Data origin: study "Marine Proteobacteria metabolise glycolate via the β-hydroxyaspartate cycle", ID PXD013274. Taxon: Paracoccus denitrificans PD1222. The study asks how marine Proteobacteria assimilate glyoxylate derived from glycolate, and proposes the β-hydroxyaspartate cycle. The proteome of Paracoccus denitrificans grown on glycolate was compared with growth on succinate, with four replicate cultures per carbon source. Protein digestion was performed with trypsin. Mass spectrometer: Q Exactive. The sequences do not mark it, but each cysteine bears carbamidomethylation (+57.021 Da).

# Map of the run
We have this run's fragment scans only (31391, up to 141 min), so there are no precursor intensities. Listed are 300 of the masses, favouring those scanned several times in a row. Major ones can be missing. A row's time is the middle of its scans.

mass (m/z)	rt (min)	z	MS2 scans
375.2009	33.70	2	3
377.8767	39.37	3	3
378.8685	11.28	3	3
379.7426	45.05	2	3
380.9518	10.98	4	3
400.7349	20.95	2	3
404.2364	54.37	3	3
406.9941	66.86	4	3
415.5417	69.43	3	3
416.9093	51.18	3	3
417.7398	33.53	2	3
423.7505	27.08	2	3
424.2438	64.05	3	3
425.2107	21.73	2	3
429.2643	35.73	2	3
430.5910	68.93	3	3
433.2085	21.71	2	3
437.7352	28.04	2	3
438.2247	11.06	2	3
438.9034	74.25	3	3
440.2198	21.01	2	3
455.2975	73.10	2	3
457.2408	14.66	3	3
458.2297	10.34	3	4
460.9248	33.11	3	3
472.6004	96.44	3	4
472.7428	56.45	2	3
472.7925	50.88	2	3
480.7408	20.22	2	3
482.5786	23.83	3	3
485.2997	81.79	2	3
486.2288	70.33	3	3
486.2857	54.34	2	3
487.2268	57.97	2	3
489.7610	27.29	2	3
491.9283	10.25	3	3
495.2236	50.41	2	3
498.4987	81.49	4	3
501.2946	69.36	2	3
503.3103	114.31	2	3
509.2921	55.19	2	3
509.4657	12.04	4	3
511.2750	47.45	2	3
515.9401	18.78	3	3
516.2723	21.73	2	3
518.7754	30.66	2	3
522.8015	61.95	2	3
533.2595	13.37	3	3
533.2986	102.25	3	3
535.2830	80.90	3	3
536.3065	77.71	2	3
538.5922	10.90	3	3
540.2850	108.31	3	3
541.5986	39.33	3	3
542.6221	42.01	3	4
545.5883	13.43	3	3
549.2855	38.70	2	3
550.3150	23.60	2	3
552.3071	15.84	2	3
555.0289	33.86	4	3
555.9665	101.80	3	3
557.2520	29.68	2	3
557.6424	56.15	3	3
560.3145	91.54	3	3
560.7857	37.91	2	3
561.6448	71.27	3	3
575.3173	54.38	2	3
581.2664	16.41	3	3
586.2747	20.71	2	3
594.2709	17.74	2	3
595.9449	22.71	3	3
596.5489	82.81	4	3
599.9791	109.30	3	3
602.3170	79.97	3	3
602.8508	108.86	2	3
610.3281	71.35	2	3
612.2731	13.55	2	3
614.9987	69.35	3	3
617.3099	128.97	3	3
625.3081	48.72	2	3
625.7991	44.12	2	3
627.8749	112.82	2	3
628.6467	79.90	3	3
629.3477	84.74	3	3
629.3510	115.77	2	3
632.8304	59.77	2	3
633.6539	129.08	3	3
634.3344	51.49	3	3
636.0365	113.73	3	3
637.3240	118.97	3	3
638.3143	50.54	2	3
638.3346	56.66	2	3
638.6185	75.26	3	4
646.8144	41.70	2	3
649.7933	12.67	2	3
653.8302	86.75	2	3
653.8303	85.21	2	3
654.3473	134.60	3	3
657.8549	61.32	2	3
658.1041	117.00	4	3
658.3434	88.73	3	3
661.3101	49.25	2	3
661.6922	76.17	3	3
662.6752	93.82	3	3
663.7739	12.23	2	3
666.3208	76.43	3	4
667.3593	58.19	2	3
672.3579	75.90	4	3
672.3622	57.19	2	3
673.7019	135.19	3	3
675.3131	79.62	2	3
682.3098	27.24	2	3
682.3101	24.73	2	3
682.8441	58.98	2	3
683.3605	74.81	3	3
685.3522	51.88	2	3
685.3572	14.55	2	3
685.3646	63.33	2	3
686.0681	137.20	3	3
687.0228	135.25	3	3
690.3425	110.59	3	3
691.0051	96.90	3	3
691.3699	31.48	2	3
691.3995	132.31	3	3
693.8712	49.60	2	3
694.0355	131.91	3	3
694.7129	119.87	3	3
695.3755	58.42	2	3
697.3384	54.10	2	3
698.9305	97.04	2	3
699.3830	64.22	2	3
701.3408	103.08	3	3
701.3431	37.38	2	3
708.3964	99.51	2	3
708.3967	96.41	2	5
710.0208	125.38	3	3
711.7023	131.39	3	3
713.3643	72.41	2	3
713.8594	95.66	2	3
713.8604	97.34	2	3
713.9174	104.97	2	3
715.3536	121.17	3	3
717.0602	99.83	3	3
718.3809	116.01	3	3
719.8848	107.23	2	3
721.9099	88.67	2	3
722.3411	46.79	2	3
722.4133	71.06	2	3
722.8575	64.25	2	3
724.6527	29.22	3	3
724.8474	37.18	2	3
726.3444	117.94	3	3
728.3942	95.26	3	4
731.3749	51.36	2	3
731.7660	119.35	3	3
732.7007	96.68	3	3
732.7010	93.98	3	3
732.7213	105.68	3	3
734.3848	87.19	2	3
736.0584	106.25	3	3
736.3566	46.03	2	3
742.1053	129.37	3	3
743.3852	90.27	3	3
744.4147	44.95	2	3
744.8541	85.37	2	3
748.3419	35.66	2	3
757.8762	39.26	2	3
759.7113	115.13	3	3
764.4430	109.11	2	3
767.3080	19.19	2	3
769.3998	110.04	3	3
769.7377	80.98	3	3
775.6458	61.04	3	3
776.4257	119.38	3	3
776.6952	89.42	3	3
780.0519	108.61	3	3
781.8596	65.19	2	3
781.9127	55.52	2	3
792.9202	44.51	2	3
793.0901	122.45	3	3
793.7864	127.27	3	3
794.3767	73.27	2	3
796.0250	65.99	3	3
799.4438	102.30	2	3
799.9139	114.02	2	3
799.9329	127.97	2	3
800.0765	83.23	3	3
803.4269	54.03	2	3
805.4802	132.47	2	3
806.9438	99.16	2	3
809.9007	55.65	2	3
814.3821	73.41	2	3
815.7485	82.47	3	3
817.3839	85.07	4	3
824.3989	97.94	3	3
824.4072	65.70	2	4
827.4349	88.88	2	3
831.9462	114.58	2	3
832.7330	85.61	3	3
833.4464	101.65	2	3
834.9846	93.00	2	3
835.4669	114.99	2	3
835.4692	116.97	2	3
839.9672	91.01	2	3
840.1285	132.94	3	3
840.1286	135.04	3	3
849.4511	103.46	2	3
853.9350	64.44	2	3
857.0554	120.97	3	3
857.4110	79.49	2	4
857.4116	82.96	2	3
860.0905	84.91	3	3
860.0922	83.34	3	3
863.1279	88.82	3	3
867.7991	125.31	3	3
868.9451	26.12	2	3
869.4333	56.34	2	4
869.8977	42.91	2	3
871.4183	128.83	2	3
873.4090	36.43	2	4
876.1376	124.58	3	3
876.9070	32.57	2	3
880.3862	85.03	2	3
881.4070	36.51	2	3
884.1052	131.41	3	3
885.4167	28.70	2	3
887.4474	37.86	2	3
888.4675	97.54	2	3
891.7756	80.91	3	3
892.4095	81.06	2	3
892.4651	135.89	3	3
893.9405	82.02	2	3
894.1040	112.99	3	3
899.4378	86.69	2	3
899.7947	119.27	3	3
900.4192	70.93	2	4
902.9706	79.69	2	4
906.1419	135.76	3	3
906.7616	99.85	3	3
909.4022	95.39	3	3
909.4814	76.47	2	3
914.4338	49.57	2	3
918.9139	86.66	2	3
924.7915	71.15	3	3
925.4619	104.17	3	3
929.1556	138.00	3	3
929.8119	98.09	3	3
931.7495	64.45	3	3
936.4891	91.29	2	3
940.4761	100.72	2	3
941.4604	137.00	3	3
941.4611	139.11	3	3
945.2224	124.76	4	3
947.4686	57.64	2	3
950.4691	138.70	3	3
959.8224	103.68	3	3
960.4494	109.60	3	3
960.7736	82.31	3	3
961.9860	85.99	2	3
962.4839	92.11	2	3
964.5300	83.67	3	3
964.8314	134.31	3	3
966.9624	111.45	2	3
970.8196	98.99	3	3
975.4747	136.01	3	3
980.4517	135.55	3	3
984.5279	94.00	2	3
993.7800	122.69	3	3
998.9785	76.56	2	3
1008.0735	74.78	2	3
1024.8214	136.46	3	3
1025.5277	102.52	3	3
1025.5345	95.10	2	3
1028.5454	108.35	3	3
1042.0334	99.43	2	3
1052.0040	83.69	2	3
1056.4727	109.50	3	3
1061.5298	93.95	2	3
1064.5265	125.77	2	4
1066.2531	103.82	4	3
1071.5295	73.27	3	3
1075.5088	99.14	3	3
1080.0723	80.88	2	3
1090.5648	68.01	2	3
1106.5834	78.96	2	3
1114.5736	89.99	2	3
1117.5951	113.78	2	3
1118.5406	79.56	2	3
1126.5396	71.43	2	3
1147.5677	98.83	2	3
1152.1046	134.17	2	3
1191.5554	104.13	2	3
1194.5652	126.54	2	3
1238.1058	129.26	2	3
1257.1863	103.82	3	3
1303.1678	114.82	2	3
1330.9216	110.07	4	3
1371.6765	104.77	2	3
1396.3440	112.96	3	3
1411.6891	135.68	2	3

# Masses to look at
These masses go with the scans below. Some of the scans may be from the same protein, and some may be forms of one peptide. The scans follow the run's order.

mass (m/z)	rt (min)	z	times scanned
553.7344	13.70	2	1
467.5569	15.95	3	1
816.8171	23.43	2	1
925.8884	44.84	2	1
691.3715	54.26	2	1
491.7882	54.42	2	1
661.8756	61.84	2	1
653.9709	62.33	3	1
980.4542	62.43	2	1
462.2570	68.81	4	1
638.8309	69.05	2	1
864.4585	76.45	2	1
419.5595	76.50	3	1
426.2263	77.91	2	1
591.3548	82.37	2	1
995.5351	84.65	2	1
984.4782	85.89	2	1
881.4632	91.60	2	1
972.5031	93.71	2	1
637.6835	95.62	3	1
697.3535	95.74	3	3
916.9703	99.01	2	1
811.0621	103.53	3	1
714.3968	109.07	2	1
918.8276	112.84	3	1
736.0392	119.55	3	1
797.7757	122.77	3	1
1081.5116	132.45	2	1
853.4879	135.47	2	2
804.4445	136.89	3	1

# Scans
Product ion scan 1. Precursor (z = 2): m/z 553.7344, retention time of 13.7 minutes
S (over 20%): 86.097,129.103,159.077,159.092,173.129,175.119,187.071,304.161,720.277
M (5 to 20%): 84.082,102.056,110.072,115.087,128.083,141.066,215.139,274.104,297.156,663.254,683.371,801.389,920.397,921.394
Assignments: y1 +R (175.12) | y2 +E (304.16) | y5 +DED (663.25) | y6 +G (720.28) | y8 +SL (920.40) | b2 +GE (187.07) | b3 +S (274.10) | a2 (159.08) | imm. L/I (86.10) | imm. E (102.06) | y8 M+1 (921.39)
Proposed peptide: GESLGDEDER [99%]

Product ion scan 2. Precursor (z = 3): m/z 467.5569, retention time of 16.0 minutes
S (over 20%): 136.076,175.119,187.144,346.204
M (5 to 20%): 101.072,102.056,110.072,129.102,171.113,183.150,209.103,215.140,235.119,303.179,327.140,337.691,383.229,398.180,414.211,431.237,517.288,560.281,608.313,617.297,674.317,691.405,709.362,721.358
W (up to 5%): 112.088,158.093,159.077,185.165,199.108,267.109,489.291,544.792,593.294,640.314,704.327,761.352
Assignments: y1 +R (175.12) | y2 +Q (303.18) | y3 +Q (431.24) | y4 +E (560.28) | y5 +G (617.30) | y6 +G (674.32) | y7 +S (761.35) | b3 +YPH (398.18) | b5 +EL (640.31) | y1-NH3 (158.09) | y3-NH3 (414.21) | imm. Q (101.07) | imm. E (102.06) | imm. H (110.07) | imm. R-NH3 (112.09) | imm. Y (136.08)
Proposed peptide: YPHELSGGEQQR [99%]

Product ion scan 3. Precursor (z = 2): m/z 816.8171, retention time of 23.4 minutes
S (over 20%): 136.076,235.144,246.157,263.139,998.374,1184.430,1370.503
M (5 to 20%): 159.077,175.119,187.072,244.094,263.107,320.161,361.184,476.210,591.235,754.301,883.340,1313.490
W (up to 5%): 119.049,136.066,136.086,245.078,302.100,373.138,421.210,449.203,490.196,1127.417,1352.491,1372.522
Assignments: y1 +R (175.12) | y2 +A (246.16) | y3 +D (361.18) | y4 +D (476.21) | y5 +D (591.24) | y6 +Y (754.30) | y7 +E (883.34) | y8 +D (998.37) | y9 +E (1127.42) | y10 +G (1184.43) | y11 +E (1313.49) | y12 +G (1370.50) | b2 +YV (263.14) | b3 +G (320.16) | b4 +E (449.20) | y12-H2O (1352.49) | a2 (235.14) | a4 (421.21) | internal GE-CO (159.08) | internal GE (187.07) | internal GEG (244.09) | internal ED (245.08) | internal GED (302.10) | internal GEGE (373.14) | imm. Y (136.08)
Proposed peptide: YVGEGEDEYDDDAR [99%]

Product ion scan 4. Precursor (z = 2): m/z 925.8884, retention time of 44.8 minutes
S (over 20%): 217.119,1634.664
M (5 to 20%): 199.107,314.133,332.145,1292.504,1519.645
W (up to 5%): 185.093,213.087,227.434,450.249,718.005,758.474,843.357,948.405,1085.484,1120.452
Assignments: y2 +PT (217.12) | y3 +D (332.15) | b8 (948.41) | b10 +GD (1120.45) | b12 +GD (1292.50) | b14 +LN (1519.65) | b15 +D (1634.66) | y2-H2O (199.11) | y3-H2O (314.13) | y16-H2O(2+) (843.36) | internal DP-CO (185.09) | internal DP (213.09)
Proposed peptide: FGDDDEIRGDGDLNDPT [90%]

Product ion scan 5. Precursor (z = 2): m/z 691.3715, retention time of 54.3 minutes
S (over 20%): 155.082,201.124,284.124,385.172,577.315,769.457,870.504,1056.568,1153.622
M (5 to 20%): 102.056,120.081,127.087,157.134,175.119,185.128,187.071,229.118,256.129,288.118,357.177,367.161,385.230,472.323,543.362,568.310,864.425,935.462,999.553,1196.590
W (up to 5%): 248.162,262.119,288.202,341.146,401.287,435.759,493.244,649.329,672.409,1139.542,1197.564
Assignments: y1 +R (175.12) | y2 +I (288.20) | y3 +L (401.29) | y4 +A (472.32) | y5 +A (543.36) | y6 +E (672.41) | y7 +P (769.46) | y7(2+) (385.23) | y8 +T (870.50) | y8(2+) (435.76) | y9 +E (999.55) | y10 +G (1056.57) | y11 +P (1153.62) | y11(2+) (577.32) | b2 +VE (229.12) | y11-H2O(2+) (568.31) | a2 (201.12) | internal PG-CO (127.09) | internal PG (155.08) | internal AL-CO (157.13) | internal AL (185.13) | internal GE (187.07) | internal EPG (284.12) | internal GET (288.12) | internal PGET (385.17) | imm. E (102.06)
Proposed peptide: VEPGETPEAALIR [99%]

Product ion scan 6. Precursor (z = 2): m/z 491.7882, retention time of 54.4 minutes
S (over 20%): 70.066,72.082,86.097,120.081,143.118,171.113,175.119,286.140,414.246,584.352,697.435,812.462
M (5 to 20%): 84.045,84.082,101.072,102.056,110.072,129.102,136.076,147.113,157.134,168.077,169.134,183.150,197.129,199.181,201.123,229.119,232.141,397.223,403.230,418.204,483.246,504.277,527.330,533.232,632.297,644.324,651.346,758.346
Assignments: y1 +R (175.12) | y4 +PAA (414.25) | y5 +L (527.33) | y6 +G (584.35) | y7 +L (697.44) | y8 +D (812.46) | b2 +AV (171.11) | b3 +D (286.14) | y4-NH3 (397.22) | a2 (143.12) | internal DL-CO (201.12) | internal DL (229.12) | imm. P (70.07) | imm. V (72.08) | imm. L/I (86.10)
Proposed peptide: AVDLGLPAAR [99%]

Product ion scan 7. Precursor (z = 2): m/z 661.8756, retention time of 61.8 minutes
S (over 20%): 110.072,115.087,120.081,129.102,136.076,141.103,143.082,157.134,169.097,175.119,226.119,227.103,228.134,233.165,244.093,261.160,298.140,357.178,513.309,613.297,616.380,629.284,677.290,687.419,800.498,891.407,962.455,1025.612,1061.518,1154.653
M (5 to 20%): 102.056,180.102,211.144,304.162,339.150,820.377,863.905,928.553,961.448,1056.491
Assignments: y1 +R (175.12) | y6 (616.38) | y7 +A (687.42) | y8 +L (800.50) | y10 +GA (928.55) | y11 +P (1025.61) | y11(2+) (513.31) | y12 +E (1154.65) | b2 +AP (169.10) | b3 +E (298.14) | a2 (141.10) | internal PGA (226.12) | imm. E (102.06)
Proposed peptide: APEPGALAGTVALR [99%]

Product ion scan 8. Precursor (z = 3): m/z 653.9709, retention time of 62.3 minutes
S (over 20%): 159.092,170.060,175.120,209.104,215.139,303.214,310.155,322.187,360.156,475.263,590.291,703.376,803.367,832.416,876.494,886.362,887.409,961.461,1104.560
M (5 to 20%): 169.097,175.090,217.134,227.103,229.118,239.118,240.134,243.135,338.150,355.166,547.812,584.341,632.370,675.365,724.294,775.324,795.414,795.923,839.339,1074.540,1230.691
Assignments: y1 +R (175.12) | y2 +K (303.21) | y4 +GD (475.26) | y5 +D (590.29) | y6 +I (703.38) | y7 +E (832.42) | y8 +E (961.46) | y9 +L (1074.54) | y14(2+) (803.37) | y16(2+) +PA (887.41) | b8 (886.36) | internal PA (169.10) | internal EL-CO (215.14) | internal ID (229.12) | internal PAA (240.13) | internal EL (243.14) | imm. W (159.09)
Proposed peptide: WPAADESELEEIDGDKR [99%]

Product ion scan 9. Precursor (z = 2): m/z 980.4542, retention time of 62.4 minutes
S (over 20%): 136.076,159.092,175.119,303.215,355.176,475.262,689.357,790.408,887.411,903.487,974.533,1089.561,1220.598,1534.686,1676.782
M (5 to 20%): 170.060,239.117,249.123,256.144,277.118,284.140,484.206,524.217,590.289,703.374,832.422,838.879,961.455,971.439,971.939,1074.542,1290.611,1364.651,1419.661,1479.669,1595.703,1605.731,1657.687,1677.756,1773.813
The same neutral mass as scan 8, at another charge and at about the same time. Shared peaks include that scan's y2, y4, y5, y6, y7, y8, y9 and y16(2+).
Assignments: y1 +R (175.12) | y2 +K (303.22) | y4 +GD (475.26) | y5 +D (590.29) | y6 +I (703.37) | y7 +E (832.42) | y8 +E (961.46) | y9 +L (1074.54) | y11 +SE (1290.61) | y12 +E (1419.66) | y13 +D (1534.69) | y14 +A (1605.73) | y15(2+) +A (838.88) | y16 +P (1773.81) | y16(2+) (887.41) | b2 +WP (284.14) | b3 +A (355.18) | b15 (1657.69) | a2 (256.14) | prec-H2O(2+) (971.44) | prec-NH3(2+) (971.94) | internal PAADE (484.21) | imm. W (159.09)
Proposed peptide: WPAADESELEEIDGDKR [99%]

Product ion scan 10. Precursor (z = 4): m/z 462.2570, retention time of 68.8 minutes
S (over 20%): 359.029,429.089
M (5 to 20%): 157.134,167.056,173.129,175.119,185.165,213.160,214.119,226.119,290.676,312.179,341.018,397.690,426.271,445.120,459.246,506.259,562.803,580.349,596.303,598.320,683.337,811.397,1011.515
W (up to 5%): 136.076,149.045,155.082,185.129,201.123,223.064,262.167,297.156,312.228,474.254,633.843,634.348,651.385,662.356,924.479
Assignments: y1 +R (175.12) | y2 +H (312.18) | y3 +F (459.25) | y4 +H (596.30) | y5 +S (683.34) | y6 +Q (811.40) | y7 +L (924.48) | y8 +S (1011.52) | y8(2+) (506.26) | y9(2+) +L (562.80) | y10(2+) +A (598.32) | y11(2+) +A (633.84) | y12(2+) +G (662.36) | y13(3+) +P (474.25) | b2 +IV (213.16) | b3 +V (312.23) | b4 +N (426.27) | b6 +PG (580.35) | b7 +A (651.39) | y6-NH3(2+) (397.69) | b7-NH3 (634.35) | a2 (185.17) | internal PG (155.08) | internal AL-CO (157.13) | internal LS-CO (173.13) | internal AL (185.13) | internal LS (201.12) | internal VN (214.12) | internal PGA (226.12) | internal PGAA (297.16)
Proposed peptide: IVVNPGAALSLQSHFHR [99%]

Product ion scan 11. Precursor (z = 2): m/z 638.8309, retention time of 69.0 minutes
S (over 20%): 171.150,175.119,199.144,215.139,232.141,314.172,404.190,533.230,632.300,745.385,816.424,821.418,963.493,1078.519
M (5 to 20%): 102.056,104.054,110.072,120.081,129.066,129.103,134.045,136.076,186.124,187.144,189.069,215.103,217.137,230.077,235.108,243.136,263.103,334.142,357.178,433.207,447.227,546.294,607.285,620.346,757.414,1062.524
Assignments: y1 +R (175.12) | y2 +G (232.14) | y4 +GD (404.19) | y5 +E (533.23) | y6 +V (632.30) | y7 +L (745.39) | y8 +A (816.42) | y9 +F (963.49) | y10 +D (1078.52) | b2 +VV (199.14) | b3 +D (314.17) | a2 (171.15) | internal VD (215.10) | internal GDG (230.08) | internal DF-CO (235.11) | internal DF (263.10) | internal DFA (334.14) | internal VDFA (433.21) | internal DFAL (447.23) | imm. E (102.06) | imm. F (120.08)
Proposed peptide: VVDFALVEGDGR [99%]

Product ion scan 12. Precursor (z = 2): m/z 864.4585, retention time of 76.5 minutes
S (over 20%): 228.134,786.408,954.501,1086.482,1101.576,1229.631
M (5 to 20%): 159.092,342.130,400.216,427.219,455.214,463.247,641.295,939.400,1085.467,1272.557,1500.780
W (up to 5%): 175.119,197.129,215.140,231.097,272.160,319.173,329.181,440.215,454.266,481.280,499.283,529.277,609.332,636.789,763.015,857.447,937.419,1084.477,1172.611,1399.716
Assignments: y1 +R (175.12) | y3 +GS (319.17) | y8 (786.41) | y9 +A (857.45) | y10 +P (954.50) | y11 +F (1101.58) | y12 +A (1172.61) | y13 +G (1229.63) | y15 +GL (1399.72) | y16 +T (1500.78) | b2 +VQ (228.13) | b3 +T (329.18) | b5 +GL (499.28) | b5-H2O (481.28) | b7-H2O (609.33) | internal TGL (272.16) | internal QTGL (400.22)
Proposed peptide: VQTGLGAFPAPGLAEGSR [99%]

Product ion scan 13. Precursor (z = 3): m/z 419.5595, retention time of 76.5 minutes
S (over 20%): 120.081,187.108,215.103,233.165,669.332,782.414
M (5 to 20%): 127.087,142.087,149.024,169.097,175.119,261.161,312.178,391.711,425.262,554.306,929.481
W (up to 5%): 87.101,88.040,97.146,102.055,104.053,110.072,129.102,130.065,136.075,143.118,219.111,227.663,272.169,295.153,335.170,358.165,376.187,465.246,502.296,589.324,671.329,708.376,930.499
Assignments: y1 +R (175.12) | y2 +H (312.18) | y3 +I (425.26) | y4 +E (554.31) | y5 +D (669.33) | y5(2+) (335.17) | y6 +I (782.41) | y6(2+) (391.71) | y7 +F (929.48) | y7(2+) (465.25) | b2 +DV (215.10) | y2-NH3 (295.15) | a1 (88.04) | a2 (187.11) | internal LF-CO (233.17) | internal LF (261.16) | internal FID (376.19) | imm. E (102.06) | imm. H (110.07) | imm. F (120.08)
Proposed peptide: DVLFIDEIHR [99%]

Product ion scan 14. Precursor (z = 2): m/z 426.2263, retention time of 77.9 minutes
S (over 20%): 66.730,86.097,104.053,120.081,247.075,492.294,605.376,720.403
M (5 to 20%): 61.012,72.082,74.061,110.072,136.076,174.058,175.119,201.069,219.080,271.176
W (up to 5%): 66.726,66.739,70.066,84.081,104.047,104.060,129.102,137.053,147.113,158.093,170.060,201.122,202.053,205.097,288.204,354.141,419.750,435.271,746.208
Assignments: y1 +R (175.12) | y2 +L (288.20) | y3 +F (435.27) | y4 +G (492.29) | y5 +L (605.38) | y6 +D (720.40) | b2 +MD (247.08) | y1-NH3 (158.09) | y2-NH3 (271.18) | a2 (219.08) | internal GF (205.10) | imm. L/I (86.10) | imm. M (104.05) | imm. F (120.08)
Proposed peptide: MDLGFLR [99%]

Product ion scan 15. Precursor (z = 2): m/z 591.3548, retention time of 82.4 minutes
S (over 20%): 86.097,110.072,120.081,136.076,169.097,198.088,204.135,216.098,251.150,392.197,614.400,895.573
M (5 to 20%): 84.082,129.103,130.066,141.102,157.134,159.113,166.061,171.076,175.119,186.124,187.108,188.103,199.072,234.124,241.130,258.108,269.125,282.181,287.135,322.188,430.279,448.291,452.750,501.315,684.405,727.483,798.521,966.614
Assignments: y1 +R (175.12) | y4 +AAL (430.28) | y5 +A (501.32) | y6 +L (614.40) | y7 +I (727.48) | y8 +A (798.52) | y9 +P (895.57) | y9(2+) (448.29) | y10 +A (966.61) | b2 +NT (216.10) | b3 +A (287.14) | b2-H2O (198.09) | b2-NH3 (199.07) | b3-H2O (269.13) | a2 (188.10) | internal AP-CO (141.10) | internal AP (169.10) | internal PAI (282.18) | imm. L/I (86.10)
Proposed peptide: NTAPAILAAALR [99%]

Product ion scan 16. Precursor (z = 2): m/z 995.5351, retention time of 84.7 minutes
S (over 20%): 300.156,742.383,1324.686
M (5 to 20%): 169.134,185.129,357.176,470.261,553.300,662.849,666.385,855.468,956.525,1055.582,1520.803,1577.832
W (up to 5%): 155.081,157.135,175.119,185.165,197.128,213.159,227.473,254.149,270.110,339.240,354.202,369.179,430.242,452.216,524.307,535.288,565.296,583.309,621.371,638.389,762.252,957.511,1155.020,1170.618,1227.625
Assignments: y1 +R (175.12) | y4 +GPT (430.24) | y7 +PSQ (742.38) | y8 +I (855.47) | y9 +T (956.53) | y10 +V (1055.58) | y11 +D (1170.62) | y12 +G (1227.63) | y13 +P (1324.69) | y13(2+) (662.85) | y15 +PV (1520.80) | y16 +G (1577.83) | b2 +AL (185.13) | b3 +D (300.16) | b5 +LG (470.26) | b7 +PV (666.39) | a2 (157.14) | a7 (638.39) | internal GP (155.08) | internal PV-CO (169.13) | internal PV (197.13) | internal GPV (254.15) | internal PGD (270.11) | internal VPGD (369.18) | internal PVPGDV (565.30) | internal PGDVTI (583.31)
Proposed peptide: ALDLGPVPGDVTIPSQGPTR [99%]

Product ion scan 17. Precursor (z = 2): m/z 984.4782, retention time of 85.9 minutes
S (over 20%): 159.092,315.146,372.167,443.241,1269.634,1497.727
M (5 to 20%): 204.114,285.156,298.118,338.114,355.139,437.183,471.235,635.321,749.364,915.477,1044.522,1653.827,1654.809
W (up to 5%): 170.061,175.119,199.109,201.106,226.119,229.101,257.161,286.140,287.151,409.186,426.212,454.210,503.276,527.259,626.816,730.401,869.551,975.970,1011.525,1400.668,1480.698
Assignments: y1 +R (175.12) | y4 +AWA (503.28) | y6 +NL (730.40) | y8 +GQ (915.48) | y9 +E (1044.52) | y11 +PQ (1269.63) | y11(2+) (635.32) | y12 +M (1400.67) | y13 +P (1497.73) | y13(2+) (749.36) | y15 +GV (1653.83) | b2 +WQ (315.15) | b3 +G (372.17) | b4 +V (471.24) | y13-NH3 (1480.70) | b2-NH3 (298.12) | b3-NH3 (355.14) | b4-NH3 (454.21) | a2 (287.15) | a4 (443.24) | prec-NH3(2+) (975.97) | internal PM-CO (201.11) | internal PQ (226.12) | internal PM (229.10) | internal QGV (285.16) | imm. W (159.09)
Proposed peptide: WQGVPMPQEGQNLAWAR [99%]

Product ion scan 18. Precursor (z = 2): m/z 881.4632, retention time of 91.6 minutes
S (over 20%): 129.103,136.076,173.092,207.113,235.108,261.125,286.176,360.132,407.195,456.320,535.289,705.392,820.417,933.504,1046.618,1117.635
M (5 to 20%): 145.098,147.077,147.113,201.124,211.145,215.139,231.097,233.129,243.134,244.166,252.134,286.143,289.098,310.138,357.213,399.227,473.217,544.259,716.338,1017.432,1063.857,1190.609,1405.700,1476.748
Assignments: y1 +Q (147.08) | y2 +Y (310.14) | y3 +P (407.20) | y4 +K (535.29) | y6 +GL (705.39) | y7 +D (820.42) | y8 +L (933.50) | y10 +AL (1117.64) | y12 +CQ (1405.70) | y13 +A (1476.75) | b2 +TA (173.09) | b3 +L (286.18) | b4 +A (357.21) | b7 +CQA (716.34) | a2 (145.10) | internal PY-CO (233.13) | internal PY (261.13) | internal CQ (289.10) | internal ACQ (360.13) | internal LLDG (399.23) | internal LACQ (473.22) | imm. Y (136.08)
Proposed peptide: TALACQALLDGLKPYQ [99%]

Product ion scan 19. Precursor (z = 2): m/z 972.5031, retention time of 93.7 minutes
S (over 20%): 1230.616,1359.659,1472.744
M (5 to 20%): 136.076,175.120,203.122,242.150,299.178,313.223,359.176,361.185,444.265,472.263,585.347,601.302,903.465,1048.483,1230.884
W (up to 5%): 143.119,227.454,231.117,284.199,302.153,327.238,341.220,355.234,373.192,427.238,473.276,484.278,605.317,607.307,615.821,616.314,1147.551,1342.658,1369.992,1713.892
Assignments: y1 +R (175.12) | y3 +GE (361.19) | y5 +MI (605.32) | y8 +GQI (903.47) | y11 +PTE (1230.62) | y11(2+) (615.82) | y12 +E (1359.66) | y13 +L (1472.74) | y16 +AGL (1713.89) | b2 +MV (231.12) | b3 +A (302.15) | b4 +G (359.18) | b5 +L (472.26) | b6 +L (585.35) | y11-NH3(2+) (607.31) | a2 (203.12) | a5 (444.27) | internal QI (242.15) | internal GLL (284.20) | internal VAGL (341.22) | internal AGLL (355.23) | internal QIM (373.19)
Proposed peptide: MVAGLLEPTEGQIMIGER [99%]

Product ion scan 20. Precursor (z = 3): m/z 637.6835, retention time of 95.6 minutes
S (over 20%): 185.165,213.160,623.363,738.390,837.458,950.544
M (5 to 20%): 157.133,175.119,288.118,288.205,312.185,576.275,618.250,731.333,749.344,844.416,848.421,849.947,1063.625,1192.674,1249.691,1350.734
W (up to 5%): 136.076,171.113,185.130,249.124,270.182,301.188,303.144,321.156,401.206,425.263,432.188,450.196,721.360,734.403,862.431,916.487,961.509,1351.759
Assignments: y1 +R (175.12) | y2 +L (288.21) | y3 +H (425.26) | y5 +PT (623.36) | y5(2+) (312.19) | y6 +D (738.39) | y7 +V (837.46) | y8 +L (950.54) | y9 +L (1063.63) | y10 +E (1192.67) | y11 +G (1249.69) | y12 +T (1350.73) | y16(2+) (849.95) | b2 +VL (213.16) | b3 +G (270.18) | b9 (848.42) | b10 +L (961.51) | y6-NH3 (721.36) | a2 (185.17) | internal LG (171.11) | internal FT (249.12) | internal TGE (288.12) | internal TGEL (401.21)
Proposed peptide: VLGGSFTGELLVDPTHLR [99%]

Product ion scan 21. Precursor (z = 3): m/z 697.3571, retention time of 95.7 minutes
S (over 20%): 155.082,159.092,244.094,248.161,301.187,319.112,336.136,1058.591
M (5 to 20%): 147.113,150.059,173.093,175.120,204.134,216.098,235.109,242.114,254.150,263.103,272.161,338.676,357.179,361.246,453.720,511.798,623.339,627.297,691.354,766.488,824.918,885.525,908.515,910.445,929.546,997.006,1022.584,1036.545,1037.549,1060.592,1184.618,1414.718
Assignments: y1 +K (147.11) | y2 +T (248.16) | y3 +L (361.25) | y8 (908.52) | y9 +E (1037.55) | y10 +F (1184.62) | y12 +TE (1414.72) | y14(2+) +PH (824.92) | y18(2+) (997.01) | b2 +PG (155.08) | b3 +S (242.11) | b7(2+) (338.68) | b9(2+) +TE (453.72) | b12(2+) +FEA (627.30) | prec-H2O(3+) (691.35)
Proposed peptide: PGSVTPHTEFEAEAYILTK [90%]

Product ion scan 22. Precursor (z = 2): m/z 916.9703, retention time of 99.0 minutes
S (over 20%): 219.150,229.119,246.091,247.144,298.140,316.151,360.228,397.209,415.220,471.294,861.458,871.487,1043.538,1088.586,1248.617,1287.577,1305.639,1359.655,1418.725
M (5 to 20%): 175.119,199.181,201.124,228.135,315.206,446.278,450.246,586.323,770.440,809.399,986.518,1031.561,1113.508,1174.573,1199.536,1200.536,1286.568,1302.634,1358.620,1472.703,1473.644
Assignments: y1 +R (175.12) | y4 +TGI (446.28) | y8 (861.46) | y10 +IG (1031.56) | y11 +G (1088.59) | y12 +C (1248.62) | y13 +G (1305.64) | y14 +I (1418.73) | b2 +DL (229.12) | b3 +S (316.15) | b4 +V (415.22) | b3-H2O (298.14) | b4-H2O (397.21) | a2 (201.12) | internal GIG (228.14)
Proposed peptide: DLSVIGCGIGPGNFTGIR [99%]

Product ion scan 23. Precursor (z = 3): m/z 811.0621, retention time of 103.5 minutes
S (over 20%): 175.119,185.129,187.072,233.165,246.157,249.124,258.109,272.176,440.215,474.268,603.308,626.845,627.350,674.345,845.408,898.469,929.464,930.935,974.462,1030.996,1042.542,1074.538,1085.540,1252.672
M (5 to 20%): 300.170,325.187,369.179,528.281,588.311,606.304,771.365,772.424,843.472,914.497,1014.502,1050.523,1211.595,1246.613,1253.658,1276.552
Assignments: y1 +R (175.12) | y5 (588.31) | y7 +AL (772.42) | y8 +A (843.47) | y9 +A (914.50) | y10 +C (1074.54) | y11 +H (1211.60) | y11(2+) (606.30) | y18(2+) (930.94) | y20(2+) +SL (1031.00) | b2 +AD (187.07) | b3 +A (258.11) | b5-H2O (440.22) | internal AL (185.13)
Proposed peptide: ADALSLGFDTSAAHCAAALLQGDR [99%]

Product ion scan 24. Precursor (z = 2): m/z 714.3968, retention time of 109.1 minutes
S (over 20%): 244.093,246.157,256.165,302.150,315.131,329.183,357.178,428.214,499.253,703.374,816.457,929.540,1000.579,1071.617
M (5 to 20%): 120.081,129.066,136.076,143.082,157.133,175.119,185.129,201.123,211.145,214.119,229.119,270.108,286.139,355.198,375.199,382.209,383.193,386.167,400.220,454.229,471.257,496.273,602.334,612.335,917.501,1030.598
Assignments: y1 +R (175.12) | y2 +A (246.16) | y3 +E (375.20) | y6 +TNL (703.37) | y7 +L (816.46) | y8 +I (929.54) | y9 +A (1000.58) | y10 +A (1071.62) | b2 +AG (129.07) | b3 +D (244.09) | b4 +L (357.18) | b5 +A (428.21) | b6 +A (499.25) | b7 +I (612.34) | y4-NH3 (471.26) | y7-NH3(2+) (400.22) | a4 (329.18) | internal AA (143.08) | internal LA-CO (157.13) | internal LA (185.13) | internal DL-CO (201.12) | internal DL (229.12) | internal LAA (256.17) | internal GDL (286.14)
Proposed peptide: AGDLAAILTNLEAR [99%]

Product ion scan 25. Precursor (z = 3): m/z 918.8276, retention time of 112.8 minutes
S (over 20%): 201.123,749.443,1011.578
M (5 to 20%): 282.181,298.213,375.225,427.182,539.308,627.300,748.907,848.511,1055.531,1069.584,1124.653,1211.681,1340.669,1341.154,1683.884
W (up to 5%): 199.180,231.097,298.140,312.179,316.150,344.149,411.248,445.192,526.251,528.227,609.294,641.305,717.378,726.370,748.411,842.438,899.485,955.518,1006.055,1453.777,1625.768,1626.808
Assignments: y2 +HR (312.18) | y3 +V (411.25) | y5 +GA (539.31) | y7 +PL (749.44) | y7(2+) (375.23) | y8 +V (848.51) | y9 +Y (1011.58) | y10 +I (1124.65) | y11 +S (1211.68) | y13 +NQ (1453.78) | y15 +TE (1683.88) | y15(2+) (842.44) | y17(2+) +LL (955.52) | y18(2+) +T (1006.06) | b2 +VT (201.12) | b3-H2O (282.18) | b5-H2O (526.25) | b6-H2O (627.30) | b7-H2O (726.37) | internal ET (231.10) | internal TVD-H2O (298.14) | internal TVD (316.15) | internal TVDE (445.19)
Proposed peptide: VTVDETVTLLTENQSIYVPLGAVHR [99%]

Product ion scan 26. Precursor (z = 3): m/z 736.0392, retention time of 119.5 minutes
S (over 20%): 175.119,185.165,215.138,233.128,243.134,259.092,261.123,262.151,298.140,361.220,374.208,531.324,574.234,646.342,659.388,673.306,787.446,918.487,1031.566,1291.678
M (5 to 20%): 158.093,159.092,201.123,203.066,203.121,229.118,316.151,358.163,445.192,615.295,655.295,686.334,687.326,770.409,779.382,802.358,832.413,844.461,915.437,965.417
Assignments: y1 +R (175.12) | y2 +S (262.15) | y3 +V (361.22) | y5 +GL (531.32) | y6 +Q (659.39) | y7 +Q (787.45) | y8 +M (918.49) | y9 +L (1031.57) | y11 +PY (1291.68) | y11(2+) (646.34) | b2 +DS (203.07) | b3 +I (316.15) | b4 +E (445.19) | b5 +E (574.23) | b6 +V (673.31) | b8 +IE (915.44) | y1-NH3 (158.09) | y7-NH3 (770.41) | b3-H2O (298.14) | b6-H2O (655.30) | internal SI (201.12) | internal IE-CO (215.14) | internal EV (229.12) | internal PY-CO (233.13) | internal IE (243.13) | internal EE (259.09) | internal PY (261.12) | internal EEV (358.16) | internal PYL (374.21)
Proposed peptide: DSIEEVIEPYLMQQGLVSR [99%]

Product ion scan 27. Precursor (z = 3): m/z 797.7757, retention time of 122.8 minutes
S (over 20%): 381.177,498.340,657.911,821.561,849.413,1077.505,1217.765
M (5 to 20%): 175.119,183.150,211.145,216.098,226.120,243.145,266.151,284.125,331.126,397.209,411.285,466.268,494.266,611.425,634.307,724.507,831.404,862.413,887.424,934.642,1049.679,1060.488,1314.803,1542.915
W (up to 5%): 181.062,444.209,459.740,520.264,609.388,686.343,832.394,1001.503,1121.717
Assignments: y1 +R (175.12) | y4 +PIL (498.34) | y5 +L (611.43) | y6 +L (724.51) | y7 +P (821.56) | y7(2+) (411.29) | y8 +L (934.64) | y9 +D (1049.68) | y11 +PA (1217.77) | y11(2+) (609.39) | y12(2+) +P (657.91) | y14 +PM (1542.92) | b2 +SQ (216.10) | b3 +D (331.13) | b4 +L (444.21) | b6 +NK (686.34) | b7 +Y (849.41) | b9 +PM (1077.51) | b7-H2O (831.40) | internal LP-CO (183.15) | internal LP (211.15) | internal NK (243.15) | internal PPA (266.15) | internal PAD (284.13) | internal PPAD (381.18) | internal PADL (397.21)
Proposed peptide: SQDLNKYPMPPADLPLLPILR [99%]

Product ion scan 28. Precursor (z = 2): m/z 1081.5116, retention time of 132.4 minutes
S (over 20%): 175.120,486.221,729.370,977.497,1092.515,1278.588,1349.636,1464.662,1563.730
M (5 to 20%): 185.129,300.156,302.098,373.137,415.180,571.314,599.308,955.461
Assignments: y1 +R (175.12) | y6 (729.37) | y8 +FT (977.50) | y9 +D (1092.52) | y10 +W (1278.59) | y11 +A (1349.64) | y12 +D (1464.66) | y13 +V (1563.73) | b2 +AL (185.13) | b3 +D (300.16) | b4 +D (415.18) | b5 +A (486.22) | b6 +L (599.31) | a6 (571.31) | internal DDA (302.10)
Proposed peptide: ALDDALVDAWDFTPEAWAR [99%]

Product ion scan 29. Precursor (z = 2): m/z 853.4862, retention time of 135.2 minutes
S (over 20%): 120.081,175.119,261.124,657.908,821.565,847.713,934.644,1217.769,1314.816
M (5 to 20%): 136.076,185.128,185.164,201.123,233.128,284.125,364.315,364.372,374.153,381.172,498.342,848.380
Against scan 27, the neutral mass is about 685.35 Da lighter. Recurring here: that scan's y1, y4, y7, y8, y11 and y12(2+).
Assignments: y1 +R (175.12) | y4 +PIL (498.34) | y7 +PLL (821.57) | y8 +L (934.64) | y11 +PAD (1217.77) | y12 +P (1314.82) | y12(2+) (657.91) | b2 +YP (261.12) | b3-H2O (374.15) | a2 (233.13) | internal PAD (284.13) | imm. Y (136.08)
Proposed peptide: YPMPPADLPLLPILR [99%]

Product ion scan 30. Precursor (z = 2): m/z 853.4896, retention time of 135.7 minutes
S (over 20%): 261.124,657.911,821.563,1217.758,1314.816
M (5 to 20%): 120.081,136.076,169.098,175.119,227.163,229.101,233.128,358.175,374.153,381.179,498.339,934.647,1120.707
Same precursor as scan 29. Recurring here: that scan's b2, y1, y4, y7, y8, y11, y12 and y12(2+).
Assignments: y1 +R (175.12) | y4 +PIL (498.34) | y7 +PLL (821.56) | y8 +L (934.65) | y10 +AD (1120.71) | y11 +P (1217.76) | y12 +P (1314.82) | y12(2+) (657.91) | b2 +YP (261.12) | b3-H2O (374.15) | a2 (233.13) | internal PA (169.10) | internal PM (229.10) | internal PPAD (381.18) | imm. Y (136.08)
Proposed peptide: YPMPPADLPLLPILR [99%]

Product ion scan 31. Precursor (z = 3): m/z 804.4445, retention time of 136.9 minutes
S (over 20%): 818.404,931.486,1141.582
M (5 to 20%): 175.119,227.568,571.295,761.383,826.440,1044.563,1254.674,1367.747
Assignments: y1 +R (175.12) | y6 (761.38) | y7 +G (818.40) | y8 +L (931.49) | y9 +L (1044.56) | b8 (826.44) | b11 +LSD (1141.58) | b11(2+) (571.30) | b12 +I (1254.67) | b13 +I (1367.75)
Proposed peptide: IRDAVEAALSDIILLGTEEQVR [90%]

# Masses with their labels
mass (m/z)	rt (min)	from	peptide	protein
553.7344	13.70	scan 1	GESLGDEDER	Cobalamin synthesis protein, P47K (A1B1P9)
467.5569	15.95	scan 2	YPHELSGGEQQR	ABC transporter related protein (A1BAG8)
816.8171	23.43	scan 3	YVGEGEDEYDDDAR	Uncharacterized protein (A1B0J7)
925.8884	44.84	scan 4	FGDDDEIRGDGDLNDPT	Uncharacterized protein (A1B0J7)
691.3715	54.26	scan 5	VEPGETPEAALIR	8-oxo-dGTP diphosphatase (A1B589)
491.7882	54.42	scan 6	AVDLGLPAAR	mannose-1-phosphate guanylyltransferase (A1B9B0)
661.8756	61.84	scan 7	APEPGALAGTVALR	ABC transporter related protein (A1BC64)
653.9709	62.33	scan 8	WPAADESELEEIDGDKR	Uncharacterized protein (A1B0J7)
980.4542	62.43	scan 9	WPAADESELEEIDGDKR	Uncharacterized protein (A1B0J7)
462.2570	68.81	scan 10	IVVNPGAALSLQSHFHR	mannose-1-phosphate guanylyltransferase (A1B9B0)
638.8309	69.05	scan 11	VVDFALVEGDGR	ruvB
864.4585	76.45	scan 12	VQTGLGAFPAPGLAEGSR	ABC transporter related protein (A1BAG8)
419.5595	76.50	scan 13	DVLFIDEIHR	ruvB
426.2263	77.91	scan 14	MDLGFLR	mannose-1-phosphate guanylyltransferase (A1B9B0)
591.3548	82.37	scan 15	NTAPAILAAALR	mannose-1-phosphate guanylyltransferase (A1B9B0)
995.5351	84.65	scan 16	ALDLGPVPGDVTIPSQGPTR	Uncharacterized protein (A1B2S6)
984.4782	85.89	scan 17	WQGVPMPQEGQNLAWAR	8-oxo-dGTP diphosphatase (A1B589)
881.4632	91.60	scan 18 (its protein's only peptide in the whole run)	TALACQALLDGLKPYQ	XRE family transcriptional regulator (A1AZ03) (rests on one peptide)
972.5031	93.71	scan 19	MVAGLLEPTEGQIMIGER	ABC transporter related protein (A1BC64)
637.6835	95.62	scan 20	VLGGSFTGELLVDPTHLR	Uncharacterized protein (A1B2S6)
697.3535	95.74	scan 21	PGSVTPHTEFEAEAYILTK	tuf1
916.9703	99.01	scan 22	DLSVIGCGIGPGNFTGIR	Peptidase M22, glycoprotease (A1AZE8)
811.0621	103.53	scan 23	ADALSLGFDTSAAHCAAALLQGDR	Peptidase M22, glycoprotease (A1AZE8)
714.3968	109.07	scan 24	AGDLAAILTNLEAR	ruvB
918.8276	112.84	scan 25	VTVDETVTLLTENQSIYVPLGAVHR	mannose-1-phosphate guanylyltransferase (A1B9B0)
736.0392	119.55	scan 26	DSIEEVIEPYLMQQGLVSR	ruvB
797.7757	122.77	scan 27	SQDLNKYPMPPADLPLLPILR	8-oxo-dGTP diphosphatase (A1B589)
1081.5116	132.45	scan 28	ALDDALVDAWDFTPEAWAR	Cobalamin synthesis protein, P47K (A1B1P9)
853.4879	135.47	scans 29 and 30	YPMPPADLPLLPILR	8-oxo-dGTP diphosphatase (A1B589)
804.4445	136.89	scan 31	IRDAVEAALSDIILLGTEEQVR	Uncharacterized protein (A1B2S6)

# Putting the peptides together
- Scans 1 and 28: 2 peptides of Cobalamin synthesis protein, P47K (Pden_1338, A1B1P9). These scans cover residues 162-171 and 375-393 of its 407 residues.
- Scans 2 and 12: 2 peptides of ABC transporter related protein (Pden_4448, A1BAG8). These scans cover residues 157-168 and 276-293 of its 373 residues.
- Scans 3, 4, 8 and 9: 3 peptides of Uncharacterized protein (Pden_0930, A1B0J7). These scans cover residues 21-37 and 87-117 of its 117 residues.
- Scans 5, 17, 27, 29 and 30: 4 peptides of 8-oxo-dGTP diphosphatase (Pden_2596, A1B589). These scans cover residues 40-52 and 92-129 of its 132 residues.
- Scans 6, 10, 14, 15 and 25: 5 peptides of mannose-1-phosphate guanylyltransferase (Pden_4038, A1B9B0). These scans cover residues 87-98, 126-135, 229-235, 387-403 and 416-440 of its 475 residues.
- Scans 7 and 19: 2 peptides of ABC transporter related protein (Pden_5048, A1BC64). These scans cover residues 48-65 and 284-297 of its 353 residues.
- Scans 11, 13, 24 and 26: 4 peptides of Holliday junction branch migration complex subunit RuvB (ruvB, A1AZW1). These scans cover residues 93-116, 229-240 and 294-312 of its 341 residues.
- Scans 16, 20 and 31: 3 peptides of Uncharacterized protein (Pden_1723, A1B2S6). These scans cover residues 65-82, 105-126 and 157-176 of its 227 residues.
- Scans 22 and 23: 2 peptides of Peptidase M22, glycoprotease (Pden_0530, A1AZE8). These scans cover residues 2-25 and 59-76 of its 197 residues.